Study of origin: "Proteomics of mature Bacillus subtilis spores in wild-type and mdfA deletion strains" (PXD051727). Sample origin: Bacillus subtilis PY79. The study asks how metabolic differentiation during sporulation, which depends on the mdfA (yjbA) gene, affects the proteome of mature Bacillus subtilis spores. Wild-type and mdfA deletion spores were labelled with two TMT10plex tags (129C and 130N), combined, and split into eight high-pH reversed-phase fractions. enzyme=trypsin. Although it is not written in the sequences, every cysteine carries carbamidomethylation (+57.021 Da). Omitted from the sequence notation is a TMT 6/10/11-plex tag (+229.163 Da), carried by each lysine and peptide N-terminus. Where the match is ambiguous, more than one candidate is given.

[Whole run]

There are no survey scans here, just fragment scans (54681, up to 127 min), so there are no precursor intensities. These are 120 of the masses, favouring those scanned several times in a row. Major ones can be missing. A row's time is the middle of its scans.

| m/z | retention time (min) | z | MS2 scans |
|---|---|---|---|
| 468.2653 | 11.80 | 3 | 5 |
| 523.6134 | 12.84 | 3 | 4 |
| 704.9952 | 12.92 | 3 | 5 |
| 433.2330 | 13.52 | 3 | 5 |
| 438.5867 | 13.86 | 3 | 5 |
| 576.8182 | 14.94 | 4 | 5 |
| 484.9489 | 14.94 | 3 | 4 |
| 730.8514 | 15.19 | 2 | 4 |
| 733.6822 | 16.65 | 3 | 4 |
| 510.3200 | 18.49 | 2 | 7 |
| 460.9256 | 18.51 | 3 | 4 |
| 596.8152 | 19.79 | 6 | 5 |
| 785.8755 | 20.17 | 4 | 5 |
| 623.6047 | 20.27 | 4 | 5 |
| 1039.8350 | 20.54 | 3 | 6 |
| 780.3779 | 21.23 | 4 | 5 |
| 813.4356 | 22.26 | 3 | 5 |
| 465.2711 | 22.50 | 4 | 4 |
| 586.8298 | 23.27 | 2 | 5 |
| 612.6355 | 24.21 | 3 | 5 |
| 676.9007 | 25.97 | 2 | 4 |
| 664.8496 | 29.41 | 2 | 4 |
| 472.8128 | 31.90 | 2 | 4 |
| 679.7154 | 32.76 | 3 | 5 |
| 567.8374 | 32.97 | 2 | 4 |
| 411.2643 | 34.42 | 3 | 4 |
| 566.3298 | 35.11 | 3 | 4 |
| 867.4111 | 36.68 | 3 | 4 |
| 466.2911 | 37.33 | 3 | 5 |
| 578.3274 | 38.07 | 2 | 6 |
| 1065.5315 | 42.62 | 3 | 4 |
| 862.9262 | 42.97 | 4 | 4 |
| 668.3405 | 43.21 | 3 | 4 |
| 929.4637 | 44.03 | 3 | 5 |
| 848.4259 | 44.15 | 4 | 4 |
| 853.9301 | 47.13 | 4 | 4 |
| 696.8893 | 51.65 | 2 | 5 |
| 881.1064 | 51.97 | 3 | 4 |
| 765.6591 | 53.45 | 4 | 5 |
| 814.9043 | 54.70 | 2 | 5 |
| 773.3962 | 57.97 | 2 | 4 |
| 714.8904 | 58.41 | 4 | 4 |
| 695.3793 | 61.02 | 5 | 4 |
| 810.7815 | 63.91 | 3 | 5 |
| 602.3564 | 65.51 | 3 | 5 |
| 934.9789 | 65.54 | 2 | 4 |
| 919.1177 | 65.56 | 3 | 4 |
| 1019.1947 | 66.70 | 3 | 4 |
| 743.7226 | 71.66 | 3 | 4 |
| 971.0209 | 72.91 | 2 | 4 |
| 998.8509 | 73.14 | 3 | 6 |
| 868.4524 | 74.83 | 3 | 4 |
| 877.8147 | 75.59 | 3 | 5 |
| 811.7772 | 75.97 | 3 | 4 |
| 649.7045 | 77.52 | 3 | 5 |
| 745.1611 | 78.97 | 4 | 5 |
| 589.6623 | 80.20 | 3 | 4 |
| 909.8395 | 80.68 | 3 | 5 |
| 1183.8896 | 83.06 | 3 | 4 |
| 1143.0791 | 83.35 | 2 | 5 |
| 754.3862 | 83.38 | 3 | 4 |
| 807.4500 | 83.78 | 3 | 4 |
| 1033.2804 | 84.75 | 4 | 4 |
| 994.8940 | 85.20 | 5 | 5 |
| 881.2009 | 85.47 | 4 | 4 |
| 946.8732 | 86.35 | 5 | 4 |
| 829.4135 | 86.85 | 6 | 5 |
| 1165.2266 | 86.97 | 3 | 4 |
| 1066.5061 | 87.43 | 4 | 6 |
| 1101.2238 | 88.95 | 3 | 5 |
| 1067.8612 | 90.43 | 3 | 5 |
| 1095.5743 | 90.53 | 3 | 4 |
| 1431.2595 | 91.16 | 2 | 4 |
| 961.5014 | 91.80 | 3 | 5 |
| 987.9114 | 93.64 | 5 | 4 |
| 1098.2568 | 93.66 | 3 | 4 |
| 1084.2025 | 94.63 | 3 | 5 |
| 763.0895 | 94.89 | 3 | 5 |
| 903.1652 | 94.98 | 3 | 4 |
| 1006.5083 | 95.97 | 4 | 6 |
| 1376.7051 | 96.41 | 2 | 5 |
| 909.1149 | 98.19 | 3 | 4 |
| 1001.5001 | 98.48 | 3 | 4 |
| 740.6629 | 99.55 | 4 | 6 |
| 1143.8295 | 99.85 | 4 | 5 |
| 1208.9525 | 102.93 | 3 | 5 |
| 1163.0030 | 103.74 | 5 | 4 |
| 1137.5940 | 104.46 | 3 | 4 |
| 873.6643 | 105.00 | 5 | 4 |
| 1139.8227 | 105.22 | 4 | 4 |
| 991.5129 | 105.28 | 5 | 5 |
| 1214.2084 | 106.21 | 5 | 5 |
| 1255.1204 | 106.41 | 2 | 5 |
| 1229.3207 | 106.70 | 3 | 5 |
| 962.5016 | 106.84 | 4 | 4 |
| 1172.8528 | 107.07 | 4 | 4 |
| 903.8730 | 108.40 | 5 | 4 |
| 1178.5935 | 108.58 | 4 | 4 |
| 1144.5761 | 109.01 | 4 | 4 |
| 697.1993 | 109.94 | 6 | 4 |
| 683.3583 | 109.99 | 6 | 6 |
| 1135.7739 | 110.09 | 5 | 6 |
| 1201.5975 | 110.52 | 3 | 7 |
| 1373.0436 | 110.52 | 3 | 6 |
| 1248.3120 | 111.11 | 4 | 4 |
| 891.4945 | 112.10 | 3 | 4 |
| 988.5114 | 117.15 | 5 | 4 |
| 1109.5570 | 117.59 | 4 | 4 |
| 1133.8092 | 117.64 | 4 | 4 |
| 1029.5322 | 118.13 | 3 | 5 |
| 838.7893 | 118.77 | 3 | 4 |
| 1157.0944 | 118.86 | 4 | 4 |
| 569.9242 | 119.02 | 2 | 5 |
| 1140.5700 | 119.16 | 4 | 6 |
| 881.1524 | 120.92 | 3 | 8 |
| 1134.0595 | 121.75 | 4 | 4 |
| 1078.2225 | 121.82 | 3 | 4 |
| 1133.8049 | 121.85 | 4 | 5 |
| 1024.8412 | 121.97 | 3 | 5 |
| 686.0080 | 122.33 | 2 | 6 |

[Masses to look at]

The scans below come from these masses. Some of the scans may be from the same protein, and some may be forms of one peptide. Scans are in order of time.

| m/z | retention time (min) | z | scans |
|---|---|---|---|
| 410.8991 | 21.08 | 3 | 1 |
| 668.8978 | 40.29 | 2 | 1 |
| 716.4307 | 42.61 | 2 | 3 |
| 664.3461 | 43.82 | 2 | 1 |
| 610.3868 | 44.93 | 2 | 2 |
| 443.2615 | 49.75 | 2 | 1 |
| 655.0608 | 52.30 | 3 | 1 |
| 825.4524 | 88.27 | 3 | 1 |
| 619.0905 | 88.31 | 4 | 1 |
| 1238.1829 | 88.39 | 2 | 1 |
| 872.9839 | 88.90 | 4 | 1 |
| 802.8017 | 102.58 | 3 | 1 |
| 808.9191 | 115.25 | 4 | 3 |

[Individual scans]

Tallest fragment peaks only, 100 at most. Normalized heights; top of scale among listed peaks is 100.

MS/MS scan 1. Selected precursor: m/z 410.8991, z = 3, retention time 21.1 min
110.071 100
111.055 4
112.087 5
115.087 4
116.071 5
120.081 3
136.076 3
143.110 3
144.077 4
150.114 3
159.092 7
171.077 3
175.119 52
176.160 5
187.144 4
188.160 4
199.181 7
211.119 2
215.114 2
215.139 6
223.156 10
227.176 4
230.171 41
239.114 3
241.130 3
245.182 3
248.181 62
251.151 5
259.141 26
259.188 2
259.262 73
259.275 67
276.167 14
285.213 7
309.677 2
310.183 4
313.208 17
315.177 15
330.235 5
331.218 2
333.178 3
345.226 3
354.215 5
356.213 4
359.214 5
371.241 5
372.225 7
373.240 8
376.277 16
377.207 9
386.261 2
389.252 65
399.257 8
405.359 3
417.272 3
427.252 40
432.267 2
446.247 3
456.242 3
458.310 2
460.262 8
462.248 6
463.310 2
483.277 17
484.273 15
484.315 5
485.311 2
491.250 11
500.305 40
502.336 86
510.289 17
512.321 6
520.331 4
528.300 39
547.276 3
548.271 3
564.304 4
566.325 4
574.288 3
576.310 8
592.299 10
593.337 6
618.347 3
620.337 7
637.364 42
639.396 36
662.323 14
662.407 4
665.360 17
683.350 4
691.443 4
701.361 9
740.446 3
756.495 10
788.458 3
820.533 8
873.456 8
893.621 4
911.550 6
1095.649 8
Fragment ions:
imm. H 110.071
imm. R-NH3 112.087
y(1) 175.119
intact tag 230.171
y(2)-NH3 259.141
y(2) 276.167
y(3)-H2O 371.241
y(3)-NH3 372.225
b(1) 377.207
y(3) 389.252
b(2)-CH4SO 427.252
y(4)-NH3 485.311
b(2) 491.250
y(4) 502.336
b(3)-CH4SO 528.300
a(3) 564.304
b(3)-H2O 574.288
b(3) 592.299
y(5) 639.396
b(4)-CH4SO 665.360
y(6) 740.446
Best match: M[Oxidation]NTHILTR (confidence 0.99)
Source protein: tRNA(Met) cytidine acetate ligase (tmcAL, O34513)

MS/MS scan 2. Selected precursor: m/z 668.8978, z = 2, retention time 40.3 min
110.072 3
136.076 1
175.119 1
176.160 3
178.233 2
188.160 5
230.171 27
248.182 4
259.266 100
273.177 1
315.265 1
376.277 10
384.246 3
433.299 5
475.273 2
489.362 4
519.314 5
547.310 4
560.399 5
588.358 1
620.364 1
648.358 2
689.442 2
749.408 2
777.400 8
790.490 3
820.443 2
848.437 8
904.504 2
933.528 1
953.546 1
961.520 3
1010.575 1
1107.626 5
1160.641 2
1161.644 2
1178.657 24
Fragment ions:
intact tag 230.171
y(1) 376.277
y(2) 489.362
b(3) 519.314
y(3) 560.399
a(4) 620.364
b(4) 648.358
y(4) 689.442
a(5) 749.408
b(5) 777.400
a(6) 820.443
b(6) 848.437
a(7) 933.528
b(7) 961.520
Best match: AAFEEAIK (confidence 0.99)
Source protein: Uncharacterized protein YwbO (ywbO, P39598)

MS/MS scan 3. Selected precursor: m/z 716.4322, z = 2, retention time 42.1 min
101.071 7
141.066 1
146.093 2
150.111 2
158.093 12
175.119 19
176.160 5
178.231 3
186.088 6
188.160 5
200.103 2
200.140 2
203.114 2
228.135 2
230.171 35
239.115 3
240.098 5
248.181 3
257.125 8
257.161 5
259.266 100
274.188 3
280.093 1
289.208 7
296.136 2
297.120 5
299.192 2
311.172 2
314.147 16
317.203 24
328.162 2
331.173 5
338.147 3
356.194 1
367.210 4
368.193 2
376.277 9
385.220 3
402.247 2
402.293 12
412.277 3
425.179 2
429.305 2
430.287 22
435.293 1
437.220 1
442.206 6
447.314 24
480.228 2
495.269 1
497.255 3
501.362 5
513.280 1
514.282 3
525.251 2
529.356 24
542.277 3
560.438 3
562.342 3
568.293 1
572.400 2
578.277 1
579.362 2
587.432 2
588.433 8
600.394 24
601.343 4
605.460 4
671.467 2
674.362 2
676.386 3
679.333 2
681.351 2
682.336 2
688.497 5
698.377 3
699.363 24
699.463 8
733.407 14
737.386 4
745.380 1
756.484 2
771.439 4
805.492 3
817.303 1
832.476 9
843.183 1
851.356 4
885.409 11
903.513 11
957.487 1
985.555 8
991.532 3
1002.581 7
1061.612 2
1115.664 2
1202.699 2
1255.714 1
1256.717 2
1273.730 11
Fragment ions:
internal AVG 228.135
intact tag 230.171
a(1) 289.208
b(1) 317.203
y(5)++ 367.210
y(1) 376.277
a(2) 402.293
b(2)-H2O 412.277
y(2)-H2O 429.305
b(2) 430.287
y(2) 447.314
a(3) 501.362
b(3) 529.356
y(3) 562.342
a(4) 572.400
b(4) 600.394
a(5) 671.467
y(4) 676.386
b(5) 699.463
y(5) 733.407
b(6) 756.484
y(6) 832.476
y(7) 903.513
b(8) 985.555
y(8) 1002.581
y(9) 1115.664
Best match: SIVAVGNDAK (confidence 0.99)
Source protein: Cell shape-determining protein MreB (mreB, Q01465)

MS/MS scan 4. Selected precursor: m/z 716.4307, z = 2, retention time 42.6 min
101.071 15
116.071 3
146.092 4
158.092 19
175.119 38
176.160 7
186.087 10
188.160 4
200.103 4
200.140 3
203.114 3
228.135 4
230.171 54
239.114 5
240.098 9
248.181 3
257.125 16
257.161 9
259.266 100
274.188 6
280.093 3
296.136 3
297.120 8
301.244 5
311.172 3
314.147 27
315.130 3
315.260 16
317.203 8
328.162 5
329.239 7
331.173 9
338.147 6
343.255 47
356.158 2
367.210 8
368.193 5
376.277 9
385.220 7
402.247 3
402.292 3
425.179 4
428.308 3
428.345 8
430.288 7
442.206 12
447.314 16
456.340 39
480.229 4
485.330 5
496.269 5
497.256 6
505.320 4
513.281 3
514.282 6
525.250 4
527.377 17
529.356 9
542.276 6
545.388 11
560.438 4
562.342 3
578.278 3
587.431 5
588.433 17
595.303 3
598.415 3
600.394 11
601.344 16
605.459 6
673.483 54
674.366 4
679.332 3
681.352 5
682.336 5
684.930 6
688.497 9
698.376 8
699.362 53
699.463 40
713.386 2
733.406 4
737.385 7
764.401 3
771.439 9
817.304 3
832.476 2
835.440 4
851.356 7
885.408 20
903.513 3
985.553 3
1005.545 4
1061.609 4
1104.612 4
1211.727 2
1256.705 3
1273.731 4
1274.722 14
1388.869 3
The same precursor as scan 3. Shared peaks include scan 3's b(8), y(1), y(2), y(3), y(5), y(5)++, y(6) and y(7).
Fragment ions:
intact tag 230.171
b(1) 317.203
y(5)++ 367.210
y(1) 376.277
a(2) 402.292
b(2) 430.288
y(2) 447.314
b(3) 529.356
y(3) 562.342
b(4) 600.394
b(5) 699.463
y(5) 733.406
y(6) 832.476
y(7) 903.513
b(8) 985.553
Best match: SIVAVGNDAK (confidence 0.90)
Source protein: Cell shape-determining protein MreB (mreB, Q01465)

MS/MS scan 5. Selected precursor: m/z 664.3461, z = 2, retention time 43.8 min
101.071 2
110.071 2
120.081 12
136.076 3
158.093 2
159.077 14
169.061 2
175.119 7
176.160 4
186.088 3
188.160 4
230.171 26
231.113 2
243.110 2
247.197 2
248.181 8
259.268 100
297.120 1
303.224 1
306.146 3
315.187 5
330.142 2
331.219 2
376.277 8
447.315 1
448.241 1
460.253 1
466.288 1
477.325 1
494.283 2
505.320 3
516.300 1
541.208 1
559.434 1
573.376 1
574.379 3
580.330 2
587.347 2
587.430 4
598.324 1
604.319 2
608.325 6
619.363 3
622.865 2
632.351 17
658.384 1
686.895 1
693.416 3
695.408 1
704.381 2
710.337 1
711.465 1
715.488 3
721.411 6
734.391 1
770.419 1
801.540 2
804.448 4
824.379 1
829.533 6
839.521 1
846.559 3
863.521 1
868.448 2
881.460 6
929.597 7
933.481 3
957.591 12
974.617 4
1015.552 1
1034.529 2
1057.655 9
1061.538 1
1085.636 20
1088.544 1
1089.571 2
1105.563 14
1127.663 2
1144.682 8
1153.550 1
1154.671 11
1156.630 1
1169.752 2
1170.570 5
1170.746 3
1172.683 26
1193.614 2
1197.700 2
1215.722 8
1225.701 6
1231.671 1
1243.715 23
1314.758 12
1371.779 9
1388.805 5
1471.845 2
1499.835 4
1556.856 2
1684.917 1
Fragment ions:
imm. Y 136.076
y(1)-NH3 158.093
y(1) 175.119
intact tag 230.171
a(1) 303.224
y(3)-NH3 330.142
b(1) 331.219
y(4) 460.253
a(2) 466.288
b(2) 494.283
a(3) 580.330
b(3) 608.325
precursor-CH4SO++ 632.351
a(4) 693.416
b(4)-NH3 704.381
b(4) 721.411
y(7)-CH4SO 770.419
b(5)-CH4SO 804.448
b(5) 868.448
y(8)-CH4SO 933.481
Best match: TYNLM[Oxidation]IGDR (confidence 0.90)
Source protein: Cell shape-determining protein MreB (mreB, Q01465)

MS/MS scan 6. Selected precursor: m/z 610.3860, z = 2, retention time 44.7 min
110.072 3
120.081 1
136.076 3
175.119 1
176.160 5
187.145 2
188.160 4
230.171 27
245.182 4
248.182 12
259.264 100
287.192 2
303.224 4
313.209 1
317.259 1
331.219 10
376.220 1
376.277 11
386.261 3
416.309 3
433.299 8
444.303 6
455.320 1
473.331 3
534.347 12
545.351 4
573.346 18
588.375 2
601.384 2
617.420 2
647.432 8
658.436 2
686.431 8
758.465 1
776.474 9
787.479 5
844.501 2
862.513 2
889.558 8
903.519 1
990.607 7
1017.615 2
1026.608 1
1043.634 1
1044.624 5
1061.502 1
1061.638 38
Fragment ions:
intact tag 230.171
a(1) 303.224
b(1) 331.219
y(1) 376.277
a(2) 416.309
y(2) 433.299
b(2) 444.303
y(3) 534.347
a(3) 545.351
b(3) 573.346
precursor-H2O++ 601.384
y(4) 647.432
a(4) 658.436
b(4) 686.431
y(5)-H2O 758.465
y(5) 776.474
b(5) 787.479
b(6) 844.501
y(6) 889.558
Best match: TIEITGK (confidence 0.99)
Source protein: Cell shape-determining protein MreB (mreB, Q01465)

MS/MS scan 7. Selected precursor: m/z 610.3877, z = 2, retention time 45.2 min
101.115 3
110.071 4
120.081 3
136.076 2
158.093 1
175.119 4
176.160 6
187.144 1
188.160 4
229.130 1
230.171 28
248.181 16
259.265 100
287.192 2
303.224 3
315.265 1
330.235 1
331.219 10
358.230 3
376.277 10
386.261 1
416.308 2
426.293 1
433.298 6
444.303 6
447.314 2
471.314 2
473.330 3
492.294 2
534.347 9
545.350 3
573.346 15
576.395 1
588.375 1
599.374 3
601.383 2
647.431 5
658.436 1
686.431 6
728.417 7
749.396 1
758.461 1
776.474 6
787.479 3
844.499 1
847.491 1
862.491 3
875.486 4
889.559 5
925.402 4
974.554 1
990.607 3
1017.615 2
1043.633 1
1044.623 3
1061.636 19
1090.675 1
Same precursor as scan 6. Shared peaks include that scan's b(5), b(6), y(1), y(2), y(3), y(4), y(5) and y(6).
Fragment ions:
intact tag 230.171
a(1) 303.224
b(1) 331.219
y(1) 376.277
a(2) 416.308
b(2)-H2O 426.293
y(2) 433.298
b(2) 444.303
y(3) 534.347
a(3) 545.350
b(3) 573.346
precursor-H2O++ 601.383
y(4) 647.431
a(4) 658.436
b(4) 686.431
y(5)-H2O 758.461
y(5) 776.474
b(5) 787.479
b(6) 844.499
y(6) 889.559
Best match: TIEITGK (confidence 0.99)
Source protein: Cell shape-determining protein MreB (mreB, Q01465)

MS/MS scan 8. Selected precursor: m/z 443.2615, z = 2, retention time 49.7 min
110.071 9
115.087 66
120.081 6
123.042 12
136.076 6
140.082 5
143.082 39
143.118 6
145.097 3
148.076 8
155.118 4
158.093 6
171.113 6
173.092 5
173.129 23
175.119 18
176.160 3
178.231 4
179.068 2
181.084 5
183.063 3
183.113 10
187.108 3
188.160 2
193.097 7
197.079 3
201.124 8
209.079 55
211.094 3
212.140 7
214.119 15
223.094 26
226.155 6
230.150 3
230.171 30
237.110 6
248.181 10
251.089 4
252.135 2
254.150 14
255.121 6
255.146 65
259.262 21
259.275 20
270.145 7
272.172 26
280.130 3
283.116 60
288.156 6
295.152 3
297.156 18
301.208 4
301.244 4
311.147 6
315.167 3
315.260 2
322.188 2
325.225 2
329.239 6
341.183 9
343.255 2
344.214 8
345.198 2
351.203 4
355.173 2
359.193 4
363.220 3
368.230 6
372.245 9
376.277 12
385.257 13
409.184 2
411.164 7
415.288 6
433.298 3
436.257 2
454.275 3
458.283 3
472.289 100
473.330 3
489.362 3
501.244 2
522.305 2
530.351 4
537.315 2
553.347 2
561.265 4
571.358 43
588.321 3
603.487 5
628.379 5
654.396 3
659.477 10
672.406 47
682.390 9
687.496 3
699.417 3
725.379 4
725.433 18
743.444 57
Fragment ions: none
Best match: no reliable match

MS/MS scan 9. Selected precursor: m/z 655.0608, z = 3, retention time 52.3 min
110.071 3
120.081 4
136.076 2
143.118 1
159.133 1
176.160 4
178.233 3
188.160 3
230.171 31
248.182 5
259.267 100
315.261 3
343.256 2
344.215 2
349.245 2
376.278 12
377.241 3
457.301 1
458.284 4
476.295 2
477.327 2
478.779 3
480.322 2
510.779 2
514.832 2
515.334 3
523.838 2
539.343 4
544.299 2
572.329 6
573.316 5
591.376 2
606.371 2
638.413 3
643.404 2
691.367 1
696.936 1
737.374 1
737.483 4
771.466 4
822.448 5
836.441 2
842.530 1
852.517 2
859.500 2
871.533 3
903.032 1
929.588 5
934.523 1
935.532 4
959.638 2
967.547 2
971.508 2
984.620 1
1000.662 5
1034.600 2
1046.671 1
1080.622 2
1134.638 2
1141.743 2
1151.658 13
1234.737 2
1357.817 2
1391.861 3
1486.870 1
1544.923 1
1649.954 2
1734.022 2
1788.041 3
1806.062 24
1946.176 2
Fragment ions:
intact tag 230.171
b(1) 344.215
y(1) 376.278
b(2) 457.301
y(2) 477.327
b(5)++ 514.832
b(3) 572.329
y(3) 606.371
y(5) 822.448
b(4) 929.588
y(6) 935.532
y(7) 1034.600
b(6) 1141.743
b(8) 1357.817
y(8) 1391.861
b(9) 1486.870
Best match: NLDKVISEETK (confidence 0.90)
Source protein: Cell shape-determining protein MreB (mreB, Q01465)

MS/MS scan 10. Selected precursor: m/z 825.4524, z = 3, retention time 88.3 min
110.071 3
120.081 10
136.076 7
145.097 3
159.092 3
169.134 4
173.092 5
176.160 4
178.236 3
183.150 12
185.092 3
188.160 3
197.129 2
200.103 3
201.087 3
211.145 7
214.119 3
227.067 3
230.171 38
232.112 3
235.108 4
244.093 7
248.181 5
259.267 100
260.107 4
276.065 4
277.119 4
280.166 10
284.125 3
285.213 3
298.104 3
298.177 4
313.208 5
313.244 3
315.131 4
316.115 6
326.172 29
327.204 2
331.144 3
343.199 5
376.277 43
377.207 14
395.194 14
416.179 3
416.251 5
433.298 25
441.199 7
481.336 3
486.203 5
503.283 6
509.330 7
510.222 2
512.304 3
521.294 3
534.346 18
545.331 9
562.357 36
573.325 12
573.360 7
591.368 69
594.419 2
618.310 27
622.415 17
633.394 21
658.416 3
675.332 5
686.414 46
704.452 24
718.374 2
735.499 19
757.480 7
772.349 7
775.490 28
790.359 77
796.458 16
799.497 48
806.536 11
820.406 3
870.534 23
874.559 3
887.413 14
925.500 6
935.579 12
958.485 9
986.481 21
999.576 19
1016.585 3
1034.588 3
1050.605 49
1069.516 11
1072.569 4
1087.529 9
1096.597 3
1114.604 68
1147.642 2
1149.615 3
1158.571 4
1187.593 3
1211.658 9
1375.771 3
Fragment ions:
intact tag 230.171
internal AED-H2O 298.104
internal AED 316.115
internal DPL 326.172
internal CVA 331.144
internal AIGT 343.199
y(1) 376.277
b(1) 377.207
y(2) 433.298
internal DPLD 441.199
internal PLDC 486.203
b(3)-CH4SO 509.330
y(3) 534.346
a(3) 545.331
b(3) 573.325
y(4)-H2O 573.360
y(4) 591.368
b(4)-CH4SO 622.415
a(4) 658.416
b(4) 686.414
y(5) 704.452
b(5)-CH4SO 735.499
y(6)-H2O 757.480
y(6) 775.490
b(5) 799.497
b(6)-CH4SO 806.536
b(6) 870.534
y(7) 874.559
b(7)-CH4SO 935.579
b(7) 999.576
y(8)-H2O 1016.585
y(8) 1034.588
b(8)-CH4SO 1050.605
b(8)-H2O 1096.597
b(8) 1114.604
y(9) 1149.615
b(9) 1211.658
b(11)-CH4SO 1375.771
Best match: M[Oxidation]PVLIAEDPLDCVAIGTGK via the M+1 peak (confidence 0.99)
Source protein: Cell shape-determining protein MreB (mreB, Q01465)

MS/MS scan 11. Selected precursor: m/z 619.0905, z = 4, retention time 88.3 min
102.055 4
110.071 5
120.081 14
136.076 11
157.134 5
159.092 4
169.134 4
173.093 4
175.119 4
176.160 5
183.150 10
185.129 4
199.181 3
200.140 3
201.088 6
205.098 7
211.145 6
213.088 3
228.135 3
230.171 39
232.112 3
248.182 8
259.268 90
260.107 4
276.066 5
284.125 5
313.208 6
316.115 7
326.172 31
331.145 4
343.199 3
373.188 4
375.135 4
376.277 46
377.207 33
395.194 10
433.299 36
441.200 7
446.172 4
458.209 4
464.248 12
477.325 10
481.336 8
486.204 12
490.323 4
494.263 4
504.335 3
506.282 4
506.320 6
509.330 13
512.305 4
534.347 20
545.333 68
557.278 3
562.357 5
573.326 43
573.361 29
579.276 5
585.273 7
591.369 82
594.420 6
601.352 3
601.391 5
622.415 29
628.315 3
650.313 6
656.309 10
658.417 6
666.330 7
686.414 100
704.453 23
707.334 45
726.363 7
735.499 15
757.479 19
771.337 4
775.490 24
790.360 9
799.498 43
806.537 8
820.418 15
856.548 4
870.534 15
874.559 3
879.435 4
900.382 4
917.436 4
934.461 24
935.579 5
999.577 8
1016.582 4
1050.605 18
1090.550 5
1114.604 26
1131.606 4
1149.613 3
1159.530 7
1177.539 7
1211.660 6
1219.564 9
Fragment ions:
imm. E 102.055
internal IA-CO 157.134
internal AE-CO 173.093
internal PL-CO 183.150
internal IA 185.129
internal AE 201.088
internal PL 211.145
internal DP 213.088
intact tag 230.171
internal CV-CO 232.112
internal CV 260.107
internal DC 276.066
internal AED 316.115
internal DPL 326.172
internal CVA 331.145
internal AIGT 343.199
internal DCV 375.135
y(1) 376.277
b(1) 377.207
y(2) 433.299
internal DPLD 441.200
internal DCVA 446.172
internal PLDC 486.204
b(3)-CH4SO 509.330
y(3) 534.347
a(3) 545.333
b(3) 573.326
y(4)-H2O 573.361
internal PLDCV 585.273
y(4) 591.369
b(4)-CH4SO 622.415
internal PLDCVA 656.309
a(4) 658.417
b(4) 686.414
y(5) 704.453
b(5)-CH4SO 735.499
y(6)-H2O 757.479
y(6) 775.490
b(5) 799.498
b(6)-CH4SO 806.537
y(7)-H2O 856.548
b(6) 870.534
y(7) 874.559
b(7)-CH4SO 935.579
b(7) 999.577
y(8)-H2O 1016.582
b(8)-CH4SO 1050.605
b(8) 1114.604
y(9)-H2O 1131.606
y(9) 1149.613
b(9) 1211.660
Best match: M[Oxidation]PVLIAEDPLDCVAIGTGK (confidence 0.99)
Source protein: Cell shape-determining protein MreB (mreB, Q01465)

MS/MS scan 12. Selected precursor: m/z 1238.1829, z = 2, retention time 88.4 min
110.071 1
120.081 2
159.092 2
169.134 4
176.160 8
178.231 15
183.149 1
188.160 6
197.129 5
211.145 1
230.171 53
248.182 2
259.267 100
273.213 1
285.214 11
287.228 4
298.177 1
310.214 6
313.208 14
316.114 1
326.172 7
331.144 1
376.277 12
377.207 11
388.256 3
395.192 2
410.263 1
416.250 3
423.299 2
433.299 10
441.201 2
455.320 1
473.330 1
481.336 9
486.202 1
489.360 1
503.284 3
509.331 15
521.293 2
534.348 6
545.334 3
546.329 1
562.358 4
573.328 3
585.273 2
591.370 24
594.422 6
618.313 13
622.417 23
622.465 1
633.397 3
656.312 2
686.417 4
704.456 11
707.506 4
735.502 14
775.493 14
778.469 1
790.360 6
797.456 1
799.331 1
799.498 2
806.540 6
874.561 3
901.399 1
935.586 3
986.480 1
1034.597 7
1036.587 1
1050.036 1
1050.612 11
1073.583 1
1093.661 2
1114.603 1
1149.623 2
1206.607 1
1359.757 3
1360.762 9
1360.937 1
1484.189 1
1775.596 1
Fragment ions:
intact tag 230.171
internal PVL 310.214
internal AED 316.114
internal DPL 326.172
internal CVA 331.144
y(1) 376.277
b(1) 377.207
b(2)-CH4SO 410.263
internal PVLI 423.299
y(2) 433.299
internal DPLD 441.201
internal PLDC 486.202
b(3)-CH4SO 509.331
y(3) 534.348
a(3) 545.334
b(3) 573.328
internal PLDCV 585.273
y(4) 591.370
b(4)-CH4SO 622.417
internal PLDCVA 656.312
b(4) 686.417
y(5) 704.456
b(5)-CH4SO 735.502
y(6) 775.493
b(5) 799.498
b(6)-CH4SO 806.540
y(7) 874.561
b(7)-CH4SO 935.586
y(8) 1034.597
b(8)-CH4SO 1050.612
b(8) 1114.603
y(9) 1149.623
y(11) 1359.757
y(11) isotope 1360.762
Best match: M[Oxidation]PVLIAEDPLDCVAIGTGK via the M+2 peak (confidence 0.99)
Source protein: Cell shape-determining protein MreB (mreB, Q01465)

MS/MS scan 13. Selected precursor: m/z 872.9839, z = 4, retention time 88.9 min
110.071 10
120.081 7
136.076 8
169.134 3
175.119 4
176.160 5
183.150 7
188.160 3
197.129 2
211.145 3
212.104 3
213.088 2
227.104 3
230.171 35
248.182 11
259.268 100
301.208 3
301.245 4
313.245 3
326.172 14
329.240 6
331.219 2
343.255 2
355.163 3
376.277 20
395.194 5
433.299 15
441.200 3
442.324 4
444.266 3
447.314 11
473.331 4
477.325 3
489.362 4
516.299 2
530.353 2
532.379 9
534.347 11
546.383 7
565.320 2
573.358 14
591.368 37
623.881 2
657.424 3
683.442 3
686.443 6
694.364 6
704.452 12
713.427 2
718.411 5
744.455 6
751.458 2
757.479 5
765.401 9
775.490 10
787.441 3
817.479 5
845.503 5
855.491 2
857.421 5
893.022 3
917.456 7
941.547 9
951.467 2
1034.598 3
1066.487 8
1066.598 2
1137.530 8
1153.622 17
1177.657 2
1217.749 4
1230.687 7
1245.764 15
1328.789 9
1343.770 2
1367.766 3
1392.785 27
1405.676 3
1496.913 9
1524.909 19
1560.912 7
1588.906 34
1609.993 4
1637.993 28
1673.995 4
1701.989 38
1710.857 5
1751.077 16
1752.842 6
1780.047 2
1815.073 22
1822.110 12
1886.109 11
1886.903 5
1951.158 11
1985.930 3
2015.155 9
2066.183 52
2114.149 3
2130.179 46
Compared with scan 11, the neutral mass is about 1015.57 Da heavier. The peaks in common include scan 11's y(1), y(2), y(3), y(4), y(5) and y(6). Shifted by that mass: that scan's b(1) to 1392.785 (b(8) here), b(3) to 1588.906 (b(10) here), b(4) to 1701.989 (b(11) here), b(5) to 1815.073 (b(12) here), b(6) to 1886.109 (b(13) here).
Fragment ions:
intact tag 230.171
a(1) 301.245
internal DPL 326.172
b(1) 329.240
y(1) 376.277
y(2) 433.299
internal DPLD 441.200
b(2) 442.324
y(3) 534.347
y(4)-H2O 573.358
y(4) 591.368
y(5)-H2O 686.443
y(5) 704.452
y(6)-H2O 757.479
y(6) 775.490
b(5) 787.441
y(8) 1034.598
b(8)-CH4SO 1328.789
b(8) 1392.785
b(10)-CH4SO 1524.909
a(10) 1560.912
b(10) 1588.906
b(11)-CH4SO 1637.993
a(11) 1673.995
b(11) 1701.989
b(12)-CH4SO 1751.077
b(12) 1815.073
b(13)-CH4SO 1822.110
b(13) 1886.109
b(14)-CH4SO 1951.158
b(14) 2015.155
b(15)-CH4SO 2066.183
b(15) 2130.179
Best match: VISEETKM[Oxidation]PVLIAEDPLDCVAIGTGK (confidence 0.99)
Source protein: Cell shape-determining protein MreB (mreB, Q01465)

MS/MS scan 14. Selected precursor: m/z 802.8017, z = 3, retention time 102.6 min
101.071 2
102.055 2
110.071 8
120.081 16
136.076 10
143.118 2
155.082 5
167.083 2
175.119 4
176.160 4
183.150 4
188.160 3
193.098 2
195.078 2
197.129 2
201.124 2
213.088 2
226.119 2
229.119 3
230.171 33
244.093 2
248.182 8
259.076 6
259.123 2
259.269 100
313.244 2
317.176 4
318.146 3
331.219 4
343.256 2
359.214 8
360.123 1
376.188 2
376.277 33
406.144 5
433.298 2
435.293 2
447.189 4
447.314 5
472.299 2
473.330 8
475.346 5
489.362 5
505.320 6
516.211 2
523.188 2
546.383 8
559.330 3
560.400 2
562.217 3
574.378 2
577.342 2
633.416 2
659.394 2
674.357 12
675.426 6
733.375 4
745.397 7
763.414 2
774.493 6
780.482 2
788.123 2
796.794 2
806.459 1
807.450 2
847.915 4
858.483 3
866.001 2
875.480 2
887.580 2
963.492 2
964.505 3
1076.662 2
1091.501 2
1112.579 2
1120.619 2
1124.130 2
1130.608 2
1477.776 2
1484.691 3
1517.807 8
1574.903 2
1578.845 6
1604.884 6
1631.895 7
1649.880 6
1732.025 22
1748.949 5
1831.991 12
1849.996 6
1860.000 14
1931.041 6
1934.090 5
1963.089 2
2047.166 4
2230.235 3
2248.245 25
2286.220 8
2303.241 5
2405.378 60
Fragment ions:
imm. E 102.055
intact tag 230.171
a(1) 331.219
b(1) 359.214
y(1) 376.277
b(2) 472.299
y(2) 475.346
y(3) 546.383
b(3) 559.330
b(4) 674.357
y(4) 675.426
b(5) 745.397
y(5) 774.493
b(6) 858.483
y(6) 887.580
b(8)-NH3 1112.579
b(12) 1517.807
Best match: EISN[Deamidated]ALRDTVSTIVEAVK via the M+2 peak (confidence 0.90)
Source protein: Cell shape-determining protein MreB (mreB, Q01465)

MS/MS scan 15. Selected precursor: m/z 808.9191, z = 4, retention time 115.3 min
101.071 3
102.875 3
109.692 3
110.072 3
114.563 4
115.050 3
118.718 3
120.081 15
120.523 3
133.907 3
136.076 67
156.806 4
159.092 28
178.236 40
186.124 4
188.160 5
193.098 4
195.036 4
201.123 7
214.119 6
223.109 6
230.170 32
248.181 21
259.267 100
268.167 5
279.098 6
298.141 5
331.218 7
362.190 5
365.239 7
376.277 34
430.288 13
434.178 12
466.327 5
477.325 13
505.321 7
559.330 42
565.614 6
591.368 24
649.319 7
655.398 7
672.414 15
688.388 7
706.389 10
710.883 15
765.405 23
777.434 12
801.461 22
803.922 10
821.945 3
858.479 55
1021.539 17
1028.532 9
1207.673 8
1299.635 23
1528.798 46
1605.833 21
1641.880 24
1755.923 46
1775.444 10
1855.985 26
Fragment ions:
imm. Q 101.071
imm. F 120.081
imm. Y 136.076
intact tag 230.170
b(1) 331.218
y(1) 376.277
y(2) 477.325
b(3) 559.330
b(5) 801.461
y(12)++ 858.479
Best match: TIDEIYQMYMNDVYRFLLSMTK (confidence 0.65)
Source protein: ECF RNA polymerase sigma factor SigM (sigM, O07582), if the peptide is right

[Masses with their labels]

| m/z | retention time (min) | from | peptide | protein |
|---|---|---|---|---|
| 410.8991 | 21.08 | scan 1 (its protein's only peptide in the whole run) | M[Oxidation]NTHILTR | tmcAL (rests on one peptide) |
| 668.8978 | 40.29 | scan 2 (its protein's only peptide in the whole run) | AAFEEAIK | ywbO (rests on one peptide) |
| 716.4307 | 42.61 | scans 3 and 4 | SIVAVGNDAK | mreB |
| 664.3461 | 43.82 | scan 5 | TYNLM[Oxidation]IGDR | mreB |
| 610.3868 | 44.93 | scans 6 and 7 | TIEITGK | mreB |
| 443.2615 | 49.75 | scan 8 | not assigned | - |
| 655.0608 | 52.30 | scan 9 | NLDKVISEETK | mreB |
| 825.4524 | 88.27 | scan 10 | M[Oxidation]PVLIAEDPLDCVAIGTGK via the M+1 peak | mreB |
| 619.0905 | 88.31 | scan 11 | M[Oxidation]PVLIAEDPLDCVAIGTGK | mreB |
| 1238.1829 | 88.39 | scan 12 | M[Oxidation]PVLIAEDPLDCVAIGTGK via the M+2 peak | mreB |
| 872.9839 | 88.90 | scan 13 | VISEETKM[Oxidation]PVLIAEDPLDCVAIGTGK | mreB |
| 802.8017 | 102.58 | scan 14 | EISN[Deamidated]ALRDTVSTIVEAVK via the M+2 peak | mreB |
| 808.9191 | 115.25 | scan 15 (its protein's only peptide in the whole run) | TIDEIYQMYMNDVYRFLLSMTK (uncertain) | sigM, if the peptide is right (rests on one peptide) |

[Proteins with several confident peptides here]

- Scans 3, 4, 5, 6, 7, 9, 10, 11, 12, 13 and 14: 7 peptides of Cell shape-determining protein MreB (mreB, Q01465). These scans cover residues 43-52, 198-206, 241-265 and 295-324 of its 337 residues.